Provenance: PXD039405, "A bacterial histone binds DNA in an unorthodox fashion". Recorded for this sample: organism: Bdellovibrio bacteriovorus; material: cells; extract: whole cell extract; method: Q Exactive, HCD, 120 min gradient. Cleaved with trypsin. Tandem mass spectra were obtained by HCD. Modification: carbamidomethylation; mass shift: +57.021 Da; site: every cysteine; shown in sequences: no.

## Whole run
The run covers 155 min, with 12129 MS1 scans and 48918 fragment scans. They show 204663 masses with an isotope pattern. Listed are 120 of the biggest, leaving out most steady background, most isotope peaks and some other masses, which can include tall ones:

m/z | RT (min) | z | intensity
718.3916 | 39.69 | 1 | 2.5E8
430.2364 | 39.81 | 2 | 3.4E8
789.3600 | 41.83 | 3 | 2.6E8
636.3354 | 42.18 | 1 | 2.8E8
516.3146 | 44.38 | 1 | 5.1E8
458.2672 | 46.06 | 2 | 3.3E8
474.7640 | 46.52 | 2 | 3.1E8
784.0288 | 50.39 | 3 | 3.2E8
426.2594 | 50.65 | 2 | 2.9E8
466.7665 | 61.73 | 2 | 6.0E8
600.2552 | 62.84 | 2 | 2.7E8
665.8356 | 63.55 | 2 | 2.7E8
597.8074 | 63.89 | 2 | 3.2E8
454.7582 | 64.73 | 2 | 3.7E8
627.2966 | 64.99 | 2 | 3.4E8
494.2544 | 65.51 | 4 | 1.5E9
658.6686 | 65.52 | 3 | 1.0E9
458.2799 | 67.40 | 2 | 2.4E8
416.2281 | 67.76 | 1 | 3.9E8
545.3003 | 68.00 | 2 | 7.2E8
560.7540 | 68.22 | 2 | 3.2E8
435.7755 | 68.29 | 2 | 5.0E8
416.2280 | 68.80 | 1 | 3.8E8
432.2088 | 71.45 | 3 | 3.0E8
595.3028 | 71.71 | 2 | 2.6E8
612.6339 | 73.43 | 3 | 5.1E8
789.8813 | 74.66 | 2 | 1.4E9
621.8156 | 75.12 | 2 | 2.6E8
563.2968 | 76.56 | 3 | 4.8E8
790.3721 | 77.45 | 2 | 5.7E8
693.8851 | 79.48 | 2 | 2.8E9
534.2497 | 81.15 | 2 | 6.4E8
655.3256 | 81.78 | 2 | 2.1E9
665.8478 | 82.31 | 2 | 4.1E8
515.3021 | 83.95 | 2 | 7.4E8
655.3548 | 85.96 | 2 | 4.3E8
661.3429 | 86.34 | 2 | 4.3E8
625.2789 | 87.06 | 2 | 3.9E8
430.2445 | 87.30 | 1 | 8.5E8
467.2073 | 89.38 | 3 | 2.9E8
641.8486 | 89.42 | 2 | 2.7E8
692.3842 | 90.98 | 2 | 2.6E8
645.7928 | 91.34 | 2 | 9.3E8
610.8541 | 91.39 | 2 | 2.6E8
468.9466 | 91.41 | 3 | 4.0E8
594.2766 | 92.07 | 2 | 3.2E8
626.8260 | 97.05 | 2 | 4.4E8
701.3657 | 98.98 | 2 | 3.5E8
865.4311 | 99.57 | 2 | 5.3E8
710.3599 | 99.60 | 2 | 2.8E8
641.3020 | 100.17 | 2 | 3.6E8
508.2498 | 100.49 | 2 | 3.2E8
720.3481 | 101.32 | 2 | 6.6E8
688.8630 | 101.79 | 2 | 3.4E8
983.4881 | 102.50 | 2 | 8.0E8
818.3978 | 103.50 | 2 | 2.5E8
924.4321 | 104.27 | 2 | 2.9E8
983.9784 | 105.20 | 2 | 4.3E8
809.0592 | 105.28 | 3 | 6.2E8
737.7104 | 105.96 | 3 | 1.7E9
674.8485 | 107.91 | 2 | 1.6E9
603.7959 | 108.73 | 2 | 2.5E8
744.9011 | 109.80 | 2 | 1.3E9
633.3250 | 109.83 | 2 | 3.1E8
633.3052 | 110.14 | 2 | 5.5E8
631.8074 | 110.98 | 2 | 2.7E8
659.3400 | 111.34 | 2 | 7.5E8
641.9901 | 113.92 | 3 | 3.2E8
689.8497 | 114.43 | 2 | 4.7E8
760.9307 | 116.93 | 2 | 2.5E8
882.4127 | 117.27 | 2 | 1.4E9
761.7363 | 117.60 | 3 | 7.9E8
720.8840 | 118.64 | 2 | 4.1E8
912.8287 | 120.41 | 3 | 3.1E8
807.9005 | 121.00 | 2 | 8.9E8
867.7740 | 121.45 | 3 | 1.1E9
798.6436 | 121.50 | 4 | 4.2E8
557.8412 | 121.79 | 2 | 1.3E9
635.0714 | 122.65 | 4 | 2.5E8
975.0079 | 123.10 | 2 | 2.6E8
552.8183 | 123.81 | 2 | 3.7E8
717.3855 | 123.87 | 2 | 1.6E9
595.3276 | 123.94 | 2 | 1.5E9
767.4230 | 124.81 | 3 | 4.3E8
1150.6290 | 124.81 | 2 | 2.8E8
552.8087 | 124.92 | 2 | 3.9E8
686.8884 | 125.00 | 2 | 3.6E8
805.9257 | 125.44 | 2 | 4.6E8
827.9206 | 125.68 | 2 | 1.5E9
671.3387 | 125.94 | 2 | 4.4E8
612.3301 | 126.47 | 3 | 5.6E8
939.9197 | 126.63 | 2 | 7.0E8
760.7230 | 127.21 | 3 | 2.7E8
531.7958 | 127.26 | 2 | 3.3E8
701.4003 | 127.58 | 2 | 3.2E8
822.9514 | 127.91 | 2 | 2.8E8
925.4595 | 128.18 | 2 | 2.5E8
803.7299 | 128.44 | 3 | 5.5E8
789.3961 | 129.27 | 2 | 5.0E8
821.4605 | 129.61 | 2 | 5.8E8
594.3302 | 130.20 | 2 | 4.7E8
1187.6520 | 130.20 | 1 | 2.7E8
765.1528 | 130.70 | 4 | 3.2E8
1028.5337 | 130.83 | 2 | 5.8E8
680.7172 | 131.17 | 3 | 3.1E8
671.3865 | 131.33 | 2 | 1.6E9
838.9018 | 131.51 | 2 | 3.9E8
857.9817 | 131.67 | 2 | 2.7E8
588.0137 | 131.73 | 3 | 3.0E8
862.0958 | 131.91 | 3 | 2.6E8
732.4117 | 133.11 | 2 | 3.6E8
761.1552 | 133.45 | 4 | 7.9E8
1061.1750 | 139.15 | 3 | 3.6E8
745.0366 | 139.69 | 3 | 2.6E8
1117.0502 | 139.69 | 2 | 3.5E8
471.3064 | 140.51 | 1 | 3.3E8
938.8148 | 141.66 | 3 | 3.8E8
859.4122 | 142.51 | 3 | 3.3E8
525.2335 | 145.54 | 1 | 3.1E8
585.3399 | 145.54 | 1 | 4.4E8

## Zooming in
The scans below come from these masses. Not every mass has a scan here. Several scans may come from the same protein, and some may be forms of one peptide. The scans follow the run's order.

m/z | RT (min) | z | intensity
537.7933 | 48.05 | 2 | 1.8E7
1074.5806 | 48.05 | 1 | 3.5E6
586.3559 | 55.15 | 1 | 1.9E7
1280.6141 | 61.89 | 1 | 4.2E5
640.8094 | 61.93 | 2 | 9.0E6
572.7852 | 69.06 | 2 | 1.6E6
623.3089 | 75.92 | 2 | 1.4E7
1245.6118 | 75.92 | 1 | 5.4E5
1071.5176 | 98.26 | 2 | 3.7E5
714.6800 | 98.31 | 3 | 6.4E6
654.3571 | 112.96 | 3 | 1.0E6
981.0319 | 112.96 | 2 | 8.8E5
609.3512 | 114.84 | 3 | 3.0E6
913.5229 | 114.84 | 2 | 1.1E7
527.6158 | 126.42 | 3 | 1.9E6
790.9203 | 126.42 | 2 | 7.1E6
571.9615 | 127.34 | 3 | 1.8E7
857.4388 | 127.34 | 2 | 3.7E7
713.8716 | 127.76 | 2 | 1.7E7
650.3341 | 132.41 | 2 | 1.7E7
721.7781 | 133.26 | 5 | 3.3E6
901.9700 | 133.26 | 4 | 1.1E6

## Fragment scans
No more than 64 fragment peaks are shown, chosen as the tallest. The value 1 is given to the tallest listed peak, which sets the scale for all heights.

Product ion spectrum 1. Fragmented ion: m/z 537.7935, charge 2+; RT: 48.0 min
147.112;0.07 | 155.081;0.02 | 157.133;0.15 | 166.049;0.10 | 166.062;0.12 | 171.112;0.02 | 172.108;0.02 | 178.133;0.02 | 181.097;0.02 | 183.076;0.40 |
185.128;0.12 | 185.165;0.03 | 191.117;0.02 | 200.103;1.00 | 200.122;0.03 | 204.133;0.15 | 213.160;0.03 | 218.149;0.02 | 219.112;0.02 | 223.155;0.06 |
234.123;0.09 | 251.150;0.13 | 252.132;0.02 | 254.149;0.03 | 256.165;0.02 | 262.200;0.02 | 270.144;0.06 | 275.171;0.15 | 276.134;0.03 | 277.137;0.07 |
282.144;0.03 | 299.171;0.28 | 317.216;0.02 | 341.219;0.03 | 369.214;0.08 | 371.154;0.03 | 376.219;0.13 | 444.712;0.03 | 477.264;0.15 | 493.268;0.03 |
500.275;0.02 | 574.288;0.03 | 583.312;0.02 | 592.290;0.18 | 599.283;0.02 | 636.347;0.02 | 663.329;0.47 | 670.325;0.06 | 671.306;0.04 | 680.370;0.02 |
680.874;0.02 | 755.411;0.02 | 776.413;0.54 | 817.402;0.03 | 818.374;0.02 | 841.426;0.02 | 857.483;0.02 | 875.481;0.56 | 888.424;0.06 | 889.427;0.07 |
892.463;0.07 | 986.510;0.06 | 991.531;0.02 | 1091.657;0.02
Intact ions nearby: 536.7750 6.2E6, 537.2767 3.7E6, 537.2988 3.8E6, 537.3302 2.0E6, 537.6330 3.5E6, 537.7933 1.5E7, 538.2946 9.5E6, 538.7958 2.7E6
Call: AQVLADTTAGK (99%)
Source protein: Transketolase-like pyrimidine-binding domain-containing protein (Bd3475, Q6MHR5)
Annotated peaks: 147.112: y1, 157.133: int LA-CO, 172.108: a2, 183.076: b2-NH3, 185.128: int LA, 185.165: int VL-CO, 200.103: b2, 204.133: y2, 213.160: int VL, 275.171: y3, 282.144: b3-NH3, 299.171: b3, 341.219: int QVL, 376.219: y4, 477.264: y5, 493.268: y10-H2O++, 592.290: y6, 663.329: y7, 776.413: y8, 875.481: y9, 986.510: y10-NH3

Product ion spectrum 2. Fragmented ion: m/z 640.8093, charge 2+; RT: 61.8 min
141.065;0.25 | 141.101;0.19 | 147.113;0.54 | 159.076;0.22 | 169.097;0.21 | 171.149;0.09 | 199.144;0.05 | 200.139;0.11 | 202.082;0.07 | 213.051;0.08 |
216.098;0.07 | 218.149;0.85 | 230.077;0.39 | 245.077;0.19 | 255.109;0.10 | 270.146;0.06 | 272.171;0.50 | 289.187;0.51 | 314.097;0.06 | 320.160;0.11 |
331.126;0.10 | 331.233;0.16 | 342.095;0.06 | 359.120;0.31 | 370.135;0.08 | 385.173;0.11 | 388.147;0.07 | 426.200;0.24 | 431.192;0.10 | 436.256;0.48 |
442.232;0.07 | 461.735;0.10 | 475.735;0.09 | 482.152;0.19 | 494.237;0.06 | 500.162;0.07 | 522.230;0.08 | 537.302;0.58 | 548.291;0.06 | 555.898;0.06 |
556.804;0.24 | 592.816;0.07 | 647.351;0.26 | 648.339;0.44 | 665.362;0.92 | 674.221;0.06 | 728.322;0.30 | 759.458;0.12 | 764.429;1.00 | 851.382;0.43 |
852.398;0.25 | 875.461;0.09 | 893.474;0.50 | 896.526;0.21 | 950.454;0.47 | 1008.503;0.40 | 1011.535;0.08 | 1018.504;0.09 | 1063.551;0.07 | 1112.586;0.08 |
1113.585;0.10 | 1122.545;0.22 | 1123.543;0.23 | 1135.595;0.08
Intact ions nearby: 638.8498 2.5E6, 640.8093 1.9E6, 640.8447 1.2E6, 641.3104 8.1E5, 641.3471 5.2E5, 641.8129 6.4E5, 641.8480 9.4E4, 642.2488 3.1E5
Call: GTNDEVQTFAAK (99%)
Source protein: Glutathione peroxidase (bsaA, Q6MLR0)
Annotated peaks: 141.065: b2-H2O, 147.113: y1, 159.076: b2, 200.139: y2-H2O, 202.082: int ND-CO, 216.098: int TN, 218.149: y2, 230.077: int ND, 245.077: int DE, 255.109: b3-H2O, 289.187: y3, 320.160: int TFA, 331.126: int TND, 359.120: int NDE, 370.135: b4-H2O, 388.147: b4, 436.256: y4, 500.162: b5-NH3, 537.302: y5, 647.351: y6-H2O, 648.339: y6-NH3, 665.362: y6, 764.429: y7, 875.461: y8-H2O, 893.474: y8, 1008.503: y9, 1122.545: y10, 1123.543: y10 iso1

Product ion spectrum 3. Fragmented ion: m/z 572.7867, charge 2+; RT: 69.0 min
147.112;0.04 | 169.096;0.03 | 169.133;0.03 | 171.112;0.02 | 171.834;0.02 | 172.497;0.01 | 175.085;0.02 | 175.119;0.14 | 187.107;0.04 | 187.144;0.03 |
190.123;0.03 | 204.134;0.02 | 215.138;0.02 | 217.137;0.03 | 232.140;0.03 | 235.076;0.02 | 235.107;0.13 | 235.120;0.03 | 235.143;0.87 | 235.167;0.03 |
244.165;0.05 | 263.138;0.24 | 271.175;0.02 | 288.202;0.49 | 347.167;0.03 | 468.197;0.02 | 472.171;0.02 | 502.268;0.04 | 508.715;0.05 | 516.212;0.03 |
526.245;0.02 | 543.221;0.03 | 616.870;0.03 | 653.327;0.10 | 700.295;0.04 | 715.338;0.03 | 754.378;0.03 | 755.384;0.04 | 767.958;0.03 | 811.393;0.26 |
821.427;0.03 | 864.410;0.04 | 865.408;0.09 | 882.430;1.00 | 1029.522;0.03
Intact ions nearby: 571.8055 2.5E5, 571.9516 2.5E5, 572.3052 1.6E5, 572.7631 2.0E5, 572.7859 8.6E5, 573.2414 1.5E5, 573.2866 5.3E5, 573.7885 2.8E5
Call: YVAGTSYDLR (99%)
Source protein: Transketolase-like pyrimidine-binding domain-containing protein (Bd3475, Q6MHR5)
Annotated peaks: 171.112: int VA, 175.119: y1, 235.143: a2, 263.138: b2, 271.175: y2-NH3, 288.202: y2, 653.327: y5, 754.378: y6, 811.393: y7, 865.408: y8-NH3, 882.430: y8

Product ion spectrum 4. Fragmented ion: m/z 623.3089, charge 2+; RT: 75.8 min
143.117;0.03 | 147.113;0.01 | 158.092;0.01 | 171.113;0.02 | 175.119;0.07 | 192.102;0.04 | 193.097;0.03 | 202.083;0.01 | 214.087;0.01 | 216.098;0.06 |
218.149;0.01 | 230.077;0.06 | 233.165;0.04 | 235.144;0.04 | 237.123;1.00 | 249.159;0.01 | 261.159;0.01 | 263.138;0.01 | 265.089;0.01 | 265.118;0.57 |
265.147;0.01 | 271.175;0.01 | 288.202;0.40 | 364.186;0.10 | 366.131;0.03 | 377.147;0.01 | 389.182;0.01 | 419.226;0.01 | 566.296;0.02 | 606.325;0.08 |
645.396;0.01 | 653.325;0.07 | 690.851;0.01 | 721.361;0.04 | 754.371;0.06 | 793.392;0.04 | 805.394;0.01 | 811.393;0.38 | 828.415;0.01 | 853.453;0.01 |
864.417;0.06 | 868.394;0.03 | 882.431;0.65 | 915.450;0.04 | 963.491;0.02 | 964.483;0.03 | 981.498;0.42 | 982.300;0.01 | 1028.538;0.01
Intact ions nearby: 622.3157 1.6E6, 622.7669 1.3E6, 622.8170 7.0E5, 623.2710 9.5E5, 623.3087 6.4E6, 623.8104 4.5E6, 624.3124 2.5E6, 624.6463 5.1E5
Compared with scan 3, this peptide measures about 101.04 Da heavier. The peaks in common include that scan's y1, y2, y5, y6, y7 and y8. Shifted by that mass: that scan's b2 to 364.186 (b3 here).
Call: TYVAGTSYDLR (99%)
Source protein: Transketolase-like pyrimidine-binding domain-containing protein (Bd3475, Q6MHR5)
Annotated peaks: 143.117: int VA-CO, 158.092: y1-NH3, 171.113: int VA, 175.119: y1, 235.144: int YV-CO, 237.123: a2, 263.138: int YV, 265.118: b2, 271.175: y2-NH3, 288.202: y2, 364.186: b3, 366.131: int SYD, 566.296: y4, 653.325: y5, 754.371: y6, 811.393: y7, 864.417: y8-H2O, 882.431: y8, 963.491: y9-H2O, 981.498: y9

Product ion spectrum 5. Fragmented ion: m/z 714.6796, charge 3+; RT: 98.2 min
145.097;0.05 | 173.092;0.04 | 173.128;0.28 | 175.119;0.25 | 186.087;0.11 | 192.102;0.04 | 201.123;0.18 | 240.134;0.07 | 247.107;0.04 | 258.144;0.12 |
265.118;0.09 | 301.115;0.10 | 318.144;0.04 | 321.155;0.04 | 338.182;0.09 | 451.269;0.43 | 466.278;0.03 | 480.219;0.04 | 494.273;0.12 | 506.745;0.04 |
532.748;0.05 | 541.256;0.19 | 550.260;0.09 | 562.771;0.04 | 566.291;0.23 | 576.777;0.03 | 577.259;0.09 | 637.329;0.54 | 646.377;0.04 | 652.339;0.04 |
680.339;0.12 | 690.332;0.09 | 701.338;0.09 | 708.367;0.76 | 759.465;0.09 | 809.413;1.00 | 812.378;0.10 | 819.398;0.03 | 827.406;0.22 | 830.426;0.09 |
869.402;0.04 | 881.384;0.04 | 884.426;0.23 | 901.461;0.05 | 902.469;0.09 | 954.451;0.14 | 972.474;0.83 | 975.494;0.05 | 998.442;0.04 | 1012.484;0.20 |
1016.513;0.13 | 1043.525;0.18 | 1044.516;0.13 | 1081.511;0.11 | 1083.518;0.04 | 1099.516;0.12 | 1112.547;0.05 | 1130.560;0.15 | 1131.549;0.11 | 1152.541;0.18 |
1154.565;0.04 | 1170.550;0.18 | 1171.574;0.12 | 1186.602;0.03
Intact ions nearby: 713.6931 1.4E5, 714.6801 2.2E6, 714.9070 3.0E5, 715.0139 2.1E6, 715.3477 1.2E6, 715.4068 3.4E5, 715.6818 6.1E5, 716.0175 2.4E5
Call: SLGVHGEFGQSAYTAADLYR (99%)
Source protein: Transketolase-like pyrimidine-binding domain-containing protein (Bd3475, Q6MHR5)
Annotated peaks: 145.097: int TA-CO, 173.092: int TA, 173.128: a2, 175.119: y1, 186.087: int GQ, 201.123: b2, 240.134: b3-H2O, 247.107: int YT-H2O, 258.144: b3, 265.118: int YT, 321.155: y2-NH3, 338.182: y2, 451.269: y3, 466.278: a5, 494.273: b5, 506.745: b10++, 541.256: b11-H2O++, 550.260: b11++, 566.291: y4, 576.777: b12-H2O++, 577.259: b12-NH3++, 637.329: y5, 652.339: a7, 680.339: b7, 708.367: y6, 809.413: y7, 827.406: b8, 884.426: b9, 972.474: y8, 1012.484: b10, 1043.525: y9, 1081.511: b11-H2O, 1099.516: b11, 1112.547: y10-H2O, 1130.560: y10, 1152.541: b12-H2O, 1170.550: b12

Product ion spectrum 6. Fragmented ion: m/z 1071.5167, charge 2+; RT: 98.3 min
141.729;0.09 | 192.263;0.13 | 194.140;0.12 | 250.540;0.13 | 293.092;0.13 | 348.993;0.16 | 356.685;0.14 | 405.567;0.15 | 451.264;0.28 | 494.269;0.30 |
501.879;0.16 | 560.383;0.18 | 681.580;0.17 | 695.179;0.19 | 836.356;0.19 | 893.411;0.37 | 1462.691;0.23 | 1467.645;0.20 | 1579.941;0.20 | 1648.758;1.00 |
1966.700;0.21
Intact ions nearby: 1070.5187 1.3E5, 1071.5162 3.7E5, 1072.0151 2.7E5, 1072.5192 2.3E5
Call: SLGVHGEFGQSAYTAADLYR (60%); or none of these (40%)
Source protein: Transketolase-like pyrimidine-binding domain-containing protein (Bd3475, Q6MHR5), if the peptide is right
Annotated peaks: 451.264: y3, 494.269: b5, 893.411: y16++, 1462.691: y13, 1648.758: y15

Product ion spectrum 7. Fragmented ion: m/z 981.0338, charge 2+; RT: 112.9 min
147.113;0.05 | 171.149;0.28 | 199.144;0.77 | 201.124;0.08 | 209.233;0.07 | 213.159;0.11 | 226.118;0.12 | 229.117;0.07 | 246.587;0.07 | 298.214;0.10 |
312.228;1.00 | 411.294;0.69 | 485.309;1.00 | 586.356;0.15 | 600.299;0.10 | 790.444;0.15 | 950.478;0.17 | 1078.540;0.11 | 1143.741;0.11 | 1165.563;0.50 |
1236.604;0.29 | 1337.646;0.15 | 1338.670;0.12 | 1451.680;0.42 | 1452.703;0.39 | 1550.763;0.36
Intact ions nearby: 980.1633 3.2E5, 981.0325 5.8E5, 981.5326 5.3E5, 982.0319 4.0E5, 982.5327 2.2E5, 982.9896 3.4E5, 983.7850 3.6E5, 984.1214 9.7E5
Call: VVLVVNTASQCGFTPQLK (99%)
Source protein: Glutathione peroxidase (bsaA, Q6MLR0)
Annotated peaks: 147.113: y1, 171.149: a2, 199.144: b2, 213.159: int VL, 226.118: int PQ, 312.228: b3, 411.294: b4, 485.309: y4, 586.356: y5, 790.444: y7, 950.478: y8, 1078.540: y9, 1165.563: y10, 1236.604: y11, 1337.646: y12, 1451.680: y13, 1550.763: y14

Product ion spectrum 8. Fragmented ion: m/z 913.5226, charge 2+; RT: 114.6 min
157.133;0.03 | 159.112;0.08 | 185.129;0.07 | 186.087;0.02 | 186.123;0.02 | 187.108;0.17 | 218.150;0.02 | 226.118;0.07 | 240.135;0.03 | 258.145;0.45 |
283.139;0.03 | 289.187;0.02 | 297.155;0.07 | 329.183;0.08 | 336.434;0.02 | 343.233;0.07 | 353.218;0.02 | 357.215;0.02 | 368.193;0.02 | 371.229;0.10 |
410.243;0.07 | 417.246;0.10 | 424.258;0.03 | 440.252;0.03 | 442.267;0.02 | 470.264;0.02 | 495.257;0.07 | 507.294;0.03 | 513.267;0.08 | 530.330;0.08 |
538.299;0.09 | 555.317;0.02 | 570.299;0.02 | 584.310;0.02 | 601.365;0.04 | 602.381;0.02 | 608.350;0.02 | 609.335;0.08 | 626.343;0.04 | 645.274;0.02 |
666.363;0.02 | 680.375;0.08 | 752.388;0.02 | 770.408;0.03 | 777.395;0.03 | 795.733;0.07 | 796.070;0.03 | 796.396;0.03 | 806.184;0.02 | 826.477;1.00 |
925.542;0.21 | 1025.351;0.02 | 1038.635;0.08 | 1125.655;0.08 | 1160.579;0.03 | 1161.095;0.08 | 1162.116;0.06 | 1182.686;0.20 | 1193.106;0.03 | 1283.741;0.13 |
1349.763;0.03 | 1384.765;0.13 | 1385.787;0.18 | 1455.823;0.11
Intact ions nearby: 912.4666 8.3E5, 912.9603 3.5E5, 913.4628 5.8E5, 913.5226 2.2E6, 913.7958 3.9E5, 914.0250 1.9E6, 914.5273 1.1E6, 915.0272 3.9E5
Call: SVAIATTGSLVPQALQAAK (99%)
Source protein: Transketolase-like pyrimidine-binding domain-containing protein (Bd3475, Q6MHR5)
Annotated peaks: 157.133: int AI-CO, 159.112: a2, 185.129: int AI, 187.108: b2, 218.150: y2, 226.118: int PQ, 240.135: b3-H2O, 258.145: b3, 289.187: y3, 297.155: int PQA, 343.233: a4, 353.218: b4-H2O, 357.215: int AIAT, 371.229: b4, 410.243: int PQAL, 417.246: y4, 424.258: b5-H2O, 442.267: b5, 530.330: y5, 538.299: int PQALQ, 601.365: y6, 609.335: int PQALQA, 626.343: b7-H2O, 770.408: b9-H2O, 826.477: y8, 925.542: y9, 1038.635: y10, 1125.655: y11, 1182.686: y12, 1283.741: y13, 1384.765: y14, 1455.823: y15

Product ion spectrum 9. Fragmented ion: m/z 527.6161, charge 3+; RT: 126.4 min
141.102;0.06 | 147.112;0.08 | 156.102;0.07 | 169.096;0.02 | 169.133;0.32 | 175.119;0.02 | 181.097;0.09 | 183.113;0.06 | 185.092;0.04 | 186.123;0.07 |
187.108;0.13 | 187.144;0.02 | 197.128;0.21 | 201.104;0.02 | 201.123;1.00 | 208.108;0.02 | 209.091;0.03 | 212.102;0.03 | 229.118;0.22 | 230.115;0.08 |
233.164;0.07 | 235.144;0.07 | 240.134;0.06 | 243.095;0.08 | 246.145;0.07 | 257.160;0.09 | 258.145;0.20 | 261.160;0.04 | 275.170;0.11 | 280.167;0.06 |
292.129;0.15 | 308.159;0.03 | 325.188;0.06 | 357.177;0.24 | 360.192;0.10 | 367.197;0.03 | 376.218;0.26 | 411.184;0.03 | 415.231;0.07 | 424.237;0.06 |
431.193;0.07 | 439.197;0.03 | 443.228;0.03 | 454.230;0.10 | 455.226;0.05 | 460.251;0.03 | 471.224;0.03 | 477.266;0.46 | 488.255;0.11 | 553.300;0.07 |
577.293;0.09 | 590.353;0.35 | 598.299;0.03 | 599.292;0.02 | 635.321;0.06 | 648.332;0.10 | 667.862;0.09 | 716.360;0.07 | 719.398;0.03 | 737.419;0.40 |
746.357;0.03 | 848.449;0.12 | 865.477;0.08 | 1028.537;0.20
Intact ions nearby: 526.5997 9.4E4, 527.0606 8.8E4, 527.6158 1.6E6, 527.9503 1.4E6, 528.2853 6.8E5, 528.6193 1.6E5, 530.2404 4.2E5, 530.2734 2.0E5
Call: DIQPVYQFLTTQK (99%)
Source protein: Glutathione peroxidase (bsaA, Q6MLR0)
Annotated peaks: 147.112: y1, 169.133: int PV-CO, 197.128: int PV, 201.123: a2, 212.102: int TQ-H2O, 229.118: b2, 230.115: int TQ, 233.164: int FL-CO, 257.160: y2-H2O, 258.145: y2-NH3, 261.160: int FL, 275.170: y2, 292.129: int YQ, 325.188: int QPV, 357.177: b3, 360.192: int PVY, 376.218: y3, 424.237: y7-H2O++, 439.197: int YQF, 454.230: b4, 477.266: y4, 553.300: b5, 590.353: y5, 635.321: int PVYQF, 667.862: y11-H2O++, 716.360: b6, 737.419: y6, 848.449: y7-NH3, 865.477: y7, 1028.537: y8

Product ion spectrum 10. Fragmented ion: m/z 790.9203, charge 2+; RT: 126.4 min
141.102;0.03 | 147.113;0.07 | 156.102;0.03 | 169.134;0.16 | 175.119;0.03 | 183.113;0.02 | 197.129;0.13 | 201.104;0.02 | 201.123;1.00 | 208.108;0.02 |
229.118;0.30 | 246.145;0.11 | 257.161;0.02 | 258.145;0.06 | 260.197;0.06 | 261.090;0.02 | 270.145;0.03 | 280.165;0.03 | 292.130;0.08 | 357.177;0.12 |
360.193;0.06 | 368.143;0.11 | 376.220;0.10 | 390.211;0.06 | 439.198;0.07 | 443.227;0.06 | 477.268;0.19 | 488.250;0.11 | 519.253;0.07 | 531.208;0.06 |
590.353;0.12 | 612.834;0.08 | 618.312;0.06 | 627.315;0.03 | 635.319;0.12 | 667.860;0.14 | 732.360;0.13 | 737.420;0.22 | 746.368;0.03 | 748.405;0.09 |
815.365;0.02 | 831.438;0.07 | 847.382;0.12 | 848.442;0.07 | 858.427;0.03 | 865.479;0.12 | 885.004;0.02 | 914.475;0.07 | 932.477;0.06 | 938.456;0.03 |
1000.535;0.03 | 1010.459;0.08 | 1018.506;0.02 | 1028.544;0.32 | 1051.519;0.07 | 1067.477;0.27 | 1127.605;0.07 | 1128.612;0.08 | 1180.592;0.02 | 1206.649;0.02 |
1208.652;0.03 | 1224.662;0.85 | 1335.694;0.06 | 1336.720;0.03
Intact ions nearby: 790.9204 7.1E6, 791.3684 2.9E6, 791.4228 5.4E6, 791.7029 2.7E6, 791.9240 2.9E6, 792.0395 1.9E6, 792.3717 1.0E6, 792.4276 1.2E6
The same neutral mass as scan 9, in a different charge state and at about the same time. The peaks in common include scan 9's b3, y1, y3, y4, y5, y6, y7 and y8.
Call: DIQPVYQFLTTQK (99%)
Source protein: Glutathione peroxidase (bsaA, Q6MLR0)
Annotated peaks: 147.113: y1, 169.134: int PV-CO, 197.129: int PV, 201.123: a2, 229.118: b2, 257.161: y2-H2O, 258.145: y2-NH3, 292.130: int YQ, 357.177: b3, 360.193: int PVY, 376.220: y3, 439.198: int YQF, 477.268: y4, 488.250: int QPVY, 590.353: y5, 612.834: y10++, 635.319: int PVYQF, 667.860: y11-H2O++, 737.420: y6, 748.405: int PVYQFL, 865.479: y7, 1028.544: y8, 1127.605: y9, 1128.612: y9 iso1, 1206.649: y10-H2O, 1224.662: y10, 1335.694: y11-NH3

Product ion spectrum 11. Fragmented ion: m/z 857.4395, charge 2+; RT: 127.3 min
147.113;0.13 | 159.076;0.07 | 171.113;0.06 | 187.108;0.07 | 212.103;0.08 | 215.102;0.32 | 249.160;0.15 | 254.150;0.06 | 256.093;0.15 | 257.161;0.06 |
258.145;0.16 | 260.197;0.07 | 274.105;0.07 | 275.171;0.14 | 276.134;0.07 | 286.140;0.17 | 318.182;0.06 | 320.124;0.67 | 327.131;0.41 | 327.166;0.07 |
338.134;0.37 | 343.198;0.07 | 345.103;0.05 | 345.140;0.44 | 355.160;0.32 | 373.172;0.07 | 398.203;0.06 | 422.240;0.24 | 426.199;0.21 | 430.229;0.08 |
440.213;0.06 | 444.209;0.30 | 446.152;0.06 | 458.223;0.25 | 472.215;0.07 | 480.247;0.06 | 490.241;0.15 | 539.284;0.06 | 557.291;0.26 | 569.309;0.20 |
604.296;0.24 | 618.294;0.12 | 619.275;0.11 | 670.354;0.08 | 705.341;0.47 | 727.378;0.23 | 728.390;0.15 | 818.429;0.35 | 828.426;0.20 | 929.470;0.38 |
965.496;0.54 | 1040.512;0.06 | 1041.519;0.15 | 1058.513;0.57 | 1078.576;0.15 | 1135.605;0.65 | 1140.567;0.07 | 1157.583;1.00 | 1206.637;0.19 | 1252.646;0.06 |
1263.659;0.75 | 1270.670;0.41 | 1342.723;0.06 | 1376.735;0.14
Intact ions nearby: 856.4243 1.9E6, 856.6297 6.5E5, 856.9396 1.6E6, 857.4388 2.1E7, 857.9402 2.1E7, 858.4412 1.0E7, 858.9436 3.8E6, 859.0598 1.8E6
Call: VDASAIVETTGTFFQK (99%)
Source protein: Transketolase-like pyrimidine-binding domain-containing protein (Bd3475, Q6MHR5)
Annotated peaks: 147.113: y1, 159.076: int AS, 187.108: a2, 215.102: b2, 256.093: int DAS-H2O, 257.161: y2-H2O, 258.145: a3, 274.105: int DAS, 275.171: y2, 276.134: int FQ, 286.140: b3, 343.198: int ASAI, 345.140: int DASA, 355.160: b4-H2O, 373.172: b4, 422.240: y3, 426.199: b5-H2O, 444.209: b5, 539.284: b6-H2O, 557.291: b6, 569.309: y4, 670.354: y5, 727.378: y6, 828.426: y7, 929.470: y8, 1040.512: y9-H2O, 1058.513: y9, 1140.567: y10-NH3, 1157.583: y10, 1252.646: y11-H2O, 1270.670: y11

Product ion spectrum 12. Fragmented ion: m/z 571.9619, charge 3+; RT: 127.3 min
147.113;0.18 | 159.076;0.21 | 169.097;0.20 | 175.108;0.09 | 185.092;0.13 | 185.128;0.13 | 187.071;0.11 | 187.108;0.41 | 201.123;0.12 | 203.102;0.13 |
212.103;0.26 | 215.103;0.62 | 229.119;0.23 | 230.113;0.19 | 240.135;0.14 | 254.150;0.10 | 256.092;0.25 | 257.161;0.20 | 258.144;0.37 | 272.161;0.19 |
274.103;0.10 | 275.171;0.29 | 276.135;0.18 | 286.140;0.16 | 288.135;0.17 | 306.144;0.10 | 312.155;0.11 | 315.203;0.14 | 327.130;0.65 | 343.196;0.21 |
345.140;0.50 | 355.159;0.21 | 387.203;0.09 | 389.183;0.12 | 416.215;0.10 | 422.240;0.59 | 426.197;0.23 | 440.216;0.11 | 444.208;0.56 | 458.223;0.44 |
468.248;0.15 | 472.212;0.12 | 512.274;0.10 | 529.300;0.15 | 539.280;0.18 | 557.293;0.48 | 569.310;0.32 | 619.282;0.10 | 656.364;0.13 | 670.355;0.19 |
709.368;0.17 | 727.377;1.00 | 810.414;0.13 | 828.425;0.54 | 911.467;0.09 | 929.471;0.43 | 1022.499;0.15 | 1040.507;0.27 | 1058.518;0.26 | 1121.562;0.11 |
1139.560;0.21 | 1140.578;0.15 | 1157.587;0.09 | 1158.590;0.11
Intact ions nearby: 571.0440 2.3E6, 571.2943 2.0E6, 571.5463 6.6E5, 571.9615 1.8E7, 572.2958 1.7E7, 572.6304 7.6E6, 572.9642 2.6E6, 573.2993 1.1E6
The same neutral mass as scan 11, in a different charge state and at about the same time. Shared peaks include scan 11's y3, y4, y5, y6, y7, y8, y9 and y10.
Call: VDASAIVETTGTFFQK (99%)
Source protein: Transketolase-like pyrimidine-binding domain-containing protein (Bd3475, Q6MHR5)
Annotated peaks: 147.113: y1, 159.076: int AS, 175.108: int TT-CO, 185.092: int TT-H2O, 185.128: int AI, 187.071: int DA, 187.108: a2, 201.123: int VE-CO, 203.102: int TT, 212.103: int ASA-H2O, 215.103: b2, 229.119: int VE, 230.113: int ASA, 254.150: int SAI-H2O, 256.092: int DAS-H2O, 257.161: y2-H2O, 258.144: a3, 272.161: int SAI, 274.103: int DAS, 275.171: y2, 276.135: int FQ, 286.140: b3, 288.135: int GTF-H2O, 306.144: int GTF, 343.196: int ASAI, 345.140: int DASA, 355.159: b4-H2O, 416.215: a5, 422.240: y3, 426.197: b5-H2O, 444.208: b5, 529.300: a6, 539.280: b6-H2O, 557.293: b6, 569.310: y4, 656.364: b7, 670.355: y5, 709.368: y6-H2O, 727.377: y6, 810.414: y7-H2O, 828.425: y7, 911.467: y8-H2O, 929.471: y8, 1040.507: y9-H2O, 1058.518: y9, 1157.587: y10, 1158.590: y10 iso1

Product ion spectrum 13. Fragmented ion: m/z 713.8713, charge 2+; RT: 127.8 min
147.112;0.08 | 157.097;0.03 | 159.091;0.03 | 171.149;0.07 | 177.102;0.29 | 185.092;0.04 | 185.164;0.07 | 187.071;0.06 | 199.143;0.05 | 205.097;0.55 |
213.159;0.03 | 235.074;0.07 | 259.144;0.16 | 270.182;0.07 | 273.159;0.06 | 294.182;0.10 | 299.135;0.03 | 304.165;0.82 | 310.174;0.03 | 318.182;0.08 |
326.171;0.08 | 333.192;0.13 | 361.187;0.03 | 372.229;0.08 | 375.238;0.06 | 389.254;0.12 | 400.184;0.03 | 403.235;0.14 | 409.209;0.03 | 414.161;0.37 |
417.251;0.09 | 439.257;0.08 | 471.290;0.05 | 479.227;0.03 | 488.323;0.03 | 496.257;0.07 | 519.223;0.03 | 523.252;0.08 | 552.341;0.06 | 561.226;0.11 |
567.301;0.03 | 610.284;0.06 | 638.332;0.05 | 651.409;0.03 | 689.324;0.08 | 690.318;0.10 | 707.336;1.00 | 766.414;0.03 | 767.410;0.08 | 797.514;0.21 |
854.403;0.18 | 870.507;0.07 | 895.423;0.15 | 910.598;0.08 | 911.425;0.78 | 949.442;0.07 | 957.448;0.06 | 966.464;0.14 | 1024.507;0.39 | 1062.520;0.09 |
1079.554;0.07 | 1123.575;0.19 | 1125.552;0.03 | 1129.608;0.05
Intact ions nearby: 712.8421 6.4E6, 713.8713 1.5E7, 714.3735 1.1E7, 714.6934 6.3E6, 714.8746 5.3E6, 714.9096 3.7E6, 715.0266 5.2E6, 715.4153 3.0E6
Call: GFVVLGFPSNDFK (99%)
Source protein: Glutathione peroxidase (bsaA, Q6MLR0)
Annotated peaks: 147.112: y1, 157.097: int PS-CO, 171.149: int VV-CO, 177.102: a2, 185.092: int PS, 185.164: int VL-CO, 199.143: int VV, 205.097: b2, 213.159: int VL, 270.182: int VLG, 294.182: y2, 299.135: int PSN, 304.165: b3, 318.182: int LGF, 375.238: a4, 403.235: b4, 409.209: y3, 414.161: int PSND, 417.251: int VLGF, 523.252: y4, 561.226: int PSNDF, 610.284: y5, 689.324: y6-H2O, 707.336: y6, 854.403: y7, 911.425: y8, 1024.507: y9, 1123.575: y10

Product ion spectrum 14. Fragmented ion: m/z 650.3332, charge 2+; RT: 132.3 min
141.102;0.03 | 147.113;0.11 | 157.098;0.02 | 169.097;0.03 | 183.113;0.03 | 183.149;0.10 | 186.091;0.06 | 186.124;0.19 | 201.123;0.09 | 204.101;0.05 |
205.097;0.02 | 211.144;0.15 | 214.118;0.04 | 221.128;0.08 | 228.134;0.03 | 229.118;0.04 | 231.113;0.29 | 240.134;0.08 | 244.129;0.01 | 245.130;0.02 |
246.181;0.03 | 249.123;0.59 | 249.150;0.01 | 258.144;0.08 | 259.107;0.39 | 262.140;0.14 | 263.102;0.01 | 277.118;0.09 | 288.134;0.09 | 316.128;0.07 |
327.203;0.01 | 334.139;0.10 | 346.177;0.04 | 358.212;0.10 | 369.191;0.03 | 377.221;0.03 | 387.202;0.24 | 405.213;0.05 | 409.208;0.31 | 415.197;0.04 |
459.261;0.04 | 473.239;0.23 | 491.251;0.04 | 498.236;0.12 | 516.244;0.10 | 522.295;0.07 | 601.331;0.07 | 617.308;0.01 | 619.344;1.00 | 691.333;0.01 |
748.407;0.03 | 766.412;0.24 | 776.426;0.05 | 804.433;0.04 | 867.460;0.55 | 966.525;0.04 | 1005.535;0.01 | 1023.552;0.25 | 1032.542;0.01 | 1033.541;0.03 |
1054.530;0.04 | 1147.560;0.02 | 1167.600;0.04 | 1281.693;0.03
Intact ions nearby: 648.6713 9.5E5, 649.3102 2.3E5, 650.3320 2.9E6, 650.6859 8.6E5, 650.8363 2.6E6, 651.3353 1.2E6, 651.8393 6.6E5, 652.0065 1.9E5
Call: EFGVTFPLFDK (99%)
Source protein: Glutathione peroxidase (bsaA, Q6MLR0)
Annotated peaks: 147.113: y1, 157.098: int GV, 183.113: int VT-H2O, 183.149: int PL-CO, 201.123: int VT, 205.097: int FG, 211.144: int PL, 240.134: int GVT-H2O, 244.129: y2-H2O, 245.130: int FP, 249.123: a2, 258.144: int GVT, 259.107: b2-H2O, 262.140: y2, 263.102: int FD, 277.118: b2, 316.128: b3-H2O, 334.139: b3, 346.177: int TFP, 358.212: int FPL, 405.213: int FGVT, 409.208: y3, 415.197: b4-H2O, 459.261: int TFPL, 473.239: int PLFD, 516.244: b5-H2O, 522.295: y4, 601.331: y5-H2O, 619.344: y5, 748.407: y6-H2O, 766.412: y6, 867.460: y7, 966.525: y8, 1005.535: y9-H2O, 1023.552: y9

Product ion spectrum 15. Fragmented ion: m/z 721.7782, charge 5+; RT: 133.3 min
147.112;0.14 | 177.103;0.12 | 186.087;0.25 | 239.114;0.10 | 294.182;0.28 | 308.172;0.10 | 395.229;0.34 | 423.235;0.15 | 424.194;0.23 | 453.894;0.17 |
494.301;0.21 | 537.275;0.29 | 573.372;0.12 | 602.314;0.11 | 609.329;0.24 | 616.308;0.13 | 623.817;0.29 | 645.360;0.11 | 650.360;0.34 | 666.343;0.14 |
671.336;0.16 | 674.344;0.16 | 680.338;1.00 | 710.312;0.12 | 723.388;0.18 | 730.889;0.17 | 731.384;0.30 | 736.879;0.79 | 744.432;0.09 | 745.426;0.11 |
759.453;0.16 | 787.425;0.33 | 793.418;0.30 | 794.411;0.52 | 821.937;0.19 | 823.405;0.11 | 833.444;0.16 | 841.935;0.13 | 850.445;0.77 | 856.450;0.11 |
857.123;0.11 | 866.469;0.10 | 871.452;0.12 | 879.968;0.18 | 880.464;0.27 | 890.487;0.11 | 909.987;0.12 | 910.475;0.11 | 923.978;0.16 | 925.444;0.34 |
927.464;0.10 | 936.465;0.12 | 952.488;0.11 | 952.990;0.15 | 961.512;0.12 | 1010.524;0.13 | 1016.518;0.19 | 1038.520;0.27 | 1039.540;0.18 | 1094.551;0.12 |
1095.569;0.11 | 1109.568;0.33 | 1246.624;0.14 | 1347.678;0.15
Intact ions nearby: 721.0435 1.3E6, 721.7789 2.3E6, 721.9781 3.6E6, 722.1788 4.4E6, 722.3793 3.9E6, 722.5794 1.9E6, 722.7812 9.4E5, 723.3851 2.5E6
Call: TQGHLITVEDHQLLGGFGQILTHALMNADVTFK (99%)
Source protein: Transketolase-like pyrimidine-binding domain-containing protein (Bd3475, Q6MHR5)
Annotated peaks: 147.112: y1, 186.087: int QG, 239.114: int TH, 294.182: y2, 308.172: int GHL, 395.229: y3, 423.235: int LTHA, 424.194: b4, 453.894: b12+++, 494.301: y4, 537.275: b5, 609.329: y5, 616.308: b11++, 623.817: y11++, 650.360: b6, 671.336: b12-H2O++, 674.344: y12++, 680.338: b12++, 730.889: y13++, 736.879: b13++, 787.425: y14++, 793.418: b14++, 794.411: y7, 821.937: b15++, 833.444: b8-NH3, 841.935: b16-NH3++, 850.445: b16++, 856.450: b24+++, 871.452: y16-NH3++, 879.968: y16++, 880.464: y16++ iso1, 923.978: b17++, 925.444: y8, 952.488: b18++, 952.990: b18++ iso1, 961.512: b9-H2O, 1010.524: y19++, 1016.518: b19++, 1038.520: y9, 1094.551: b10, 1109.568: y10, 1246.624: y11, 1347.678: y12

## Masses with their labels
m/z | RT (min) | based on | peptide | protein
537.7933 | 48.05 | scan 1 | AQVLADTTAGK | Transketolase-like pyrimidine-binding domain-containing protein (Q6MHR5)
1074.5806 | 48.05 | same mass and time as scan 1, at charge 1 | AQVLADTTAGK | Transketolase-like pyrimidine-binding domain-containing protein (Q6MHR5)
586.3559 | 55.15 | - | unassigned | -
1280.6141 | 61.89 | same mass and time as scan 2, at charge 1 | GTNDEVQTFAAK | bsaA
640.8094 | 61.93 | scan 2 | GTNDEVQTFAAK | bsaA
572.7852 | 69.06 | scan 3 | YVAGTSYDLR | Transketolase-like pyrimidine-binding domain-containing protein (Q6MHR5)
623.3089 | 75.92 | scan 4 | TYVAGTSYDLR | Transketolase-like pyrimidine-binding domain-containing protein (Q6MHR5)
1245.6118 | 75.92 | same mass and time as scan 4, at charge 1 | TYVAGTSYDLR | Transketolase-like pyrimidine-binding domain-containing protein (Q6MHR5)
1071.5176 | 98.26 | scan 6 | SLGVHGEFGQSAYTAADLYR (uncertain) | Transketolase-like pyrimidine-binding domain-containing protein (Q6MHR5), if the peptide is right
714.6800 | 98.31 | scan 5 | SLGVHGEFGQSAYTAADLYR | Transketolase-like pyrimidine-binding domain-containing protein (Q6MHR5)
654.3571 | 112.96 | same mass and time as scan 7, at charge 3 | VVLVVNTASQCGFTPQLK | bsaA
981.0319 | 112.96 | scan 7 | VVLVVNTASQCGFTPQLK | bsaA
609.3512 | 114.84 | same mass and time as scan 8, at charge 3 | SVAIATTGSLVPQALQAAK | Transketolase-like pyrimidine-binding domain-containing protein (Q6MHR5)
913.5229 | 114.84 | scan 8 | SVAIATTGSLVPQALQAAK | Transketolase-like pyrimidine-binding domain-containing protein (Q6MHR5)
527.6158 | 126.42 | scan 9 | DIQPVYQFLTTQK | bsaA
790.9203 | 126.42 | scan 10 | DIQPVYQFLTTQK | bsaA
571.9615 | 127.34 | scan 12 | VDASAIVETTGTFFQK | Transketolase-like pyrimidine-binding domain-containing protein (Q6MHR5)
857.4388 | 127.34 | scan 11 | VDASAIVETTGTFFQK | Transketolase-like pyrimidine-binding domain-containing protein (Q6MHR5)
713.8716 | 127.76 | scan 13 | GFVVLGFPSNDFK | bsaA
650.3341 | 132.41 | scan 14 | EFGVTFPLFDK | bsaA
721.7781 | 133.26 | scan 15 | TQGHLITVEDHQLLGGFGQILTHALMNADVTFK | Transketolase-like pyrimidine-binding domain-containing protein (Q6MHR5)
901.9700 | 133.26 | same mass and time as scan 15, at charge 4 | TQGHLITVEDHQLLGGFGQILTHALMNADVTFK | Transketolase-like pyrimidine-binding domain-containing protein (Q6MHR5)

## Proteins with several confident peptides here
- Scans 1, 3, 4, 5, 8, 11, 12 and 15: 7 peptides of Transketolase-like pyrimidine-binding domain-containing protein (Bd3475, Q6MHR5). These scans cover residues 525-535, 537-547, 550-568, 600-632, 635-654 and 658-673 of its 677 residues. Scan 6 may belong here too.
- Scans 2, 7, 9, 10, 13 and 14: 5 peptides of Glutathione peroxidase (bsaA, Q6MLR0). These scans cover residues 81-98, 111-123, 127-149 and 156-168 of its 218 residues.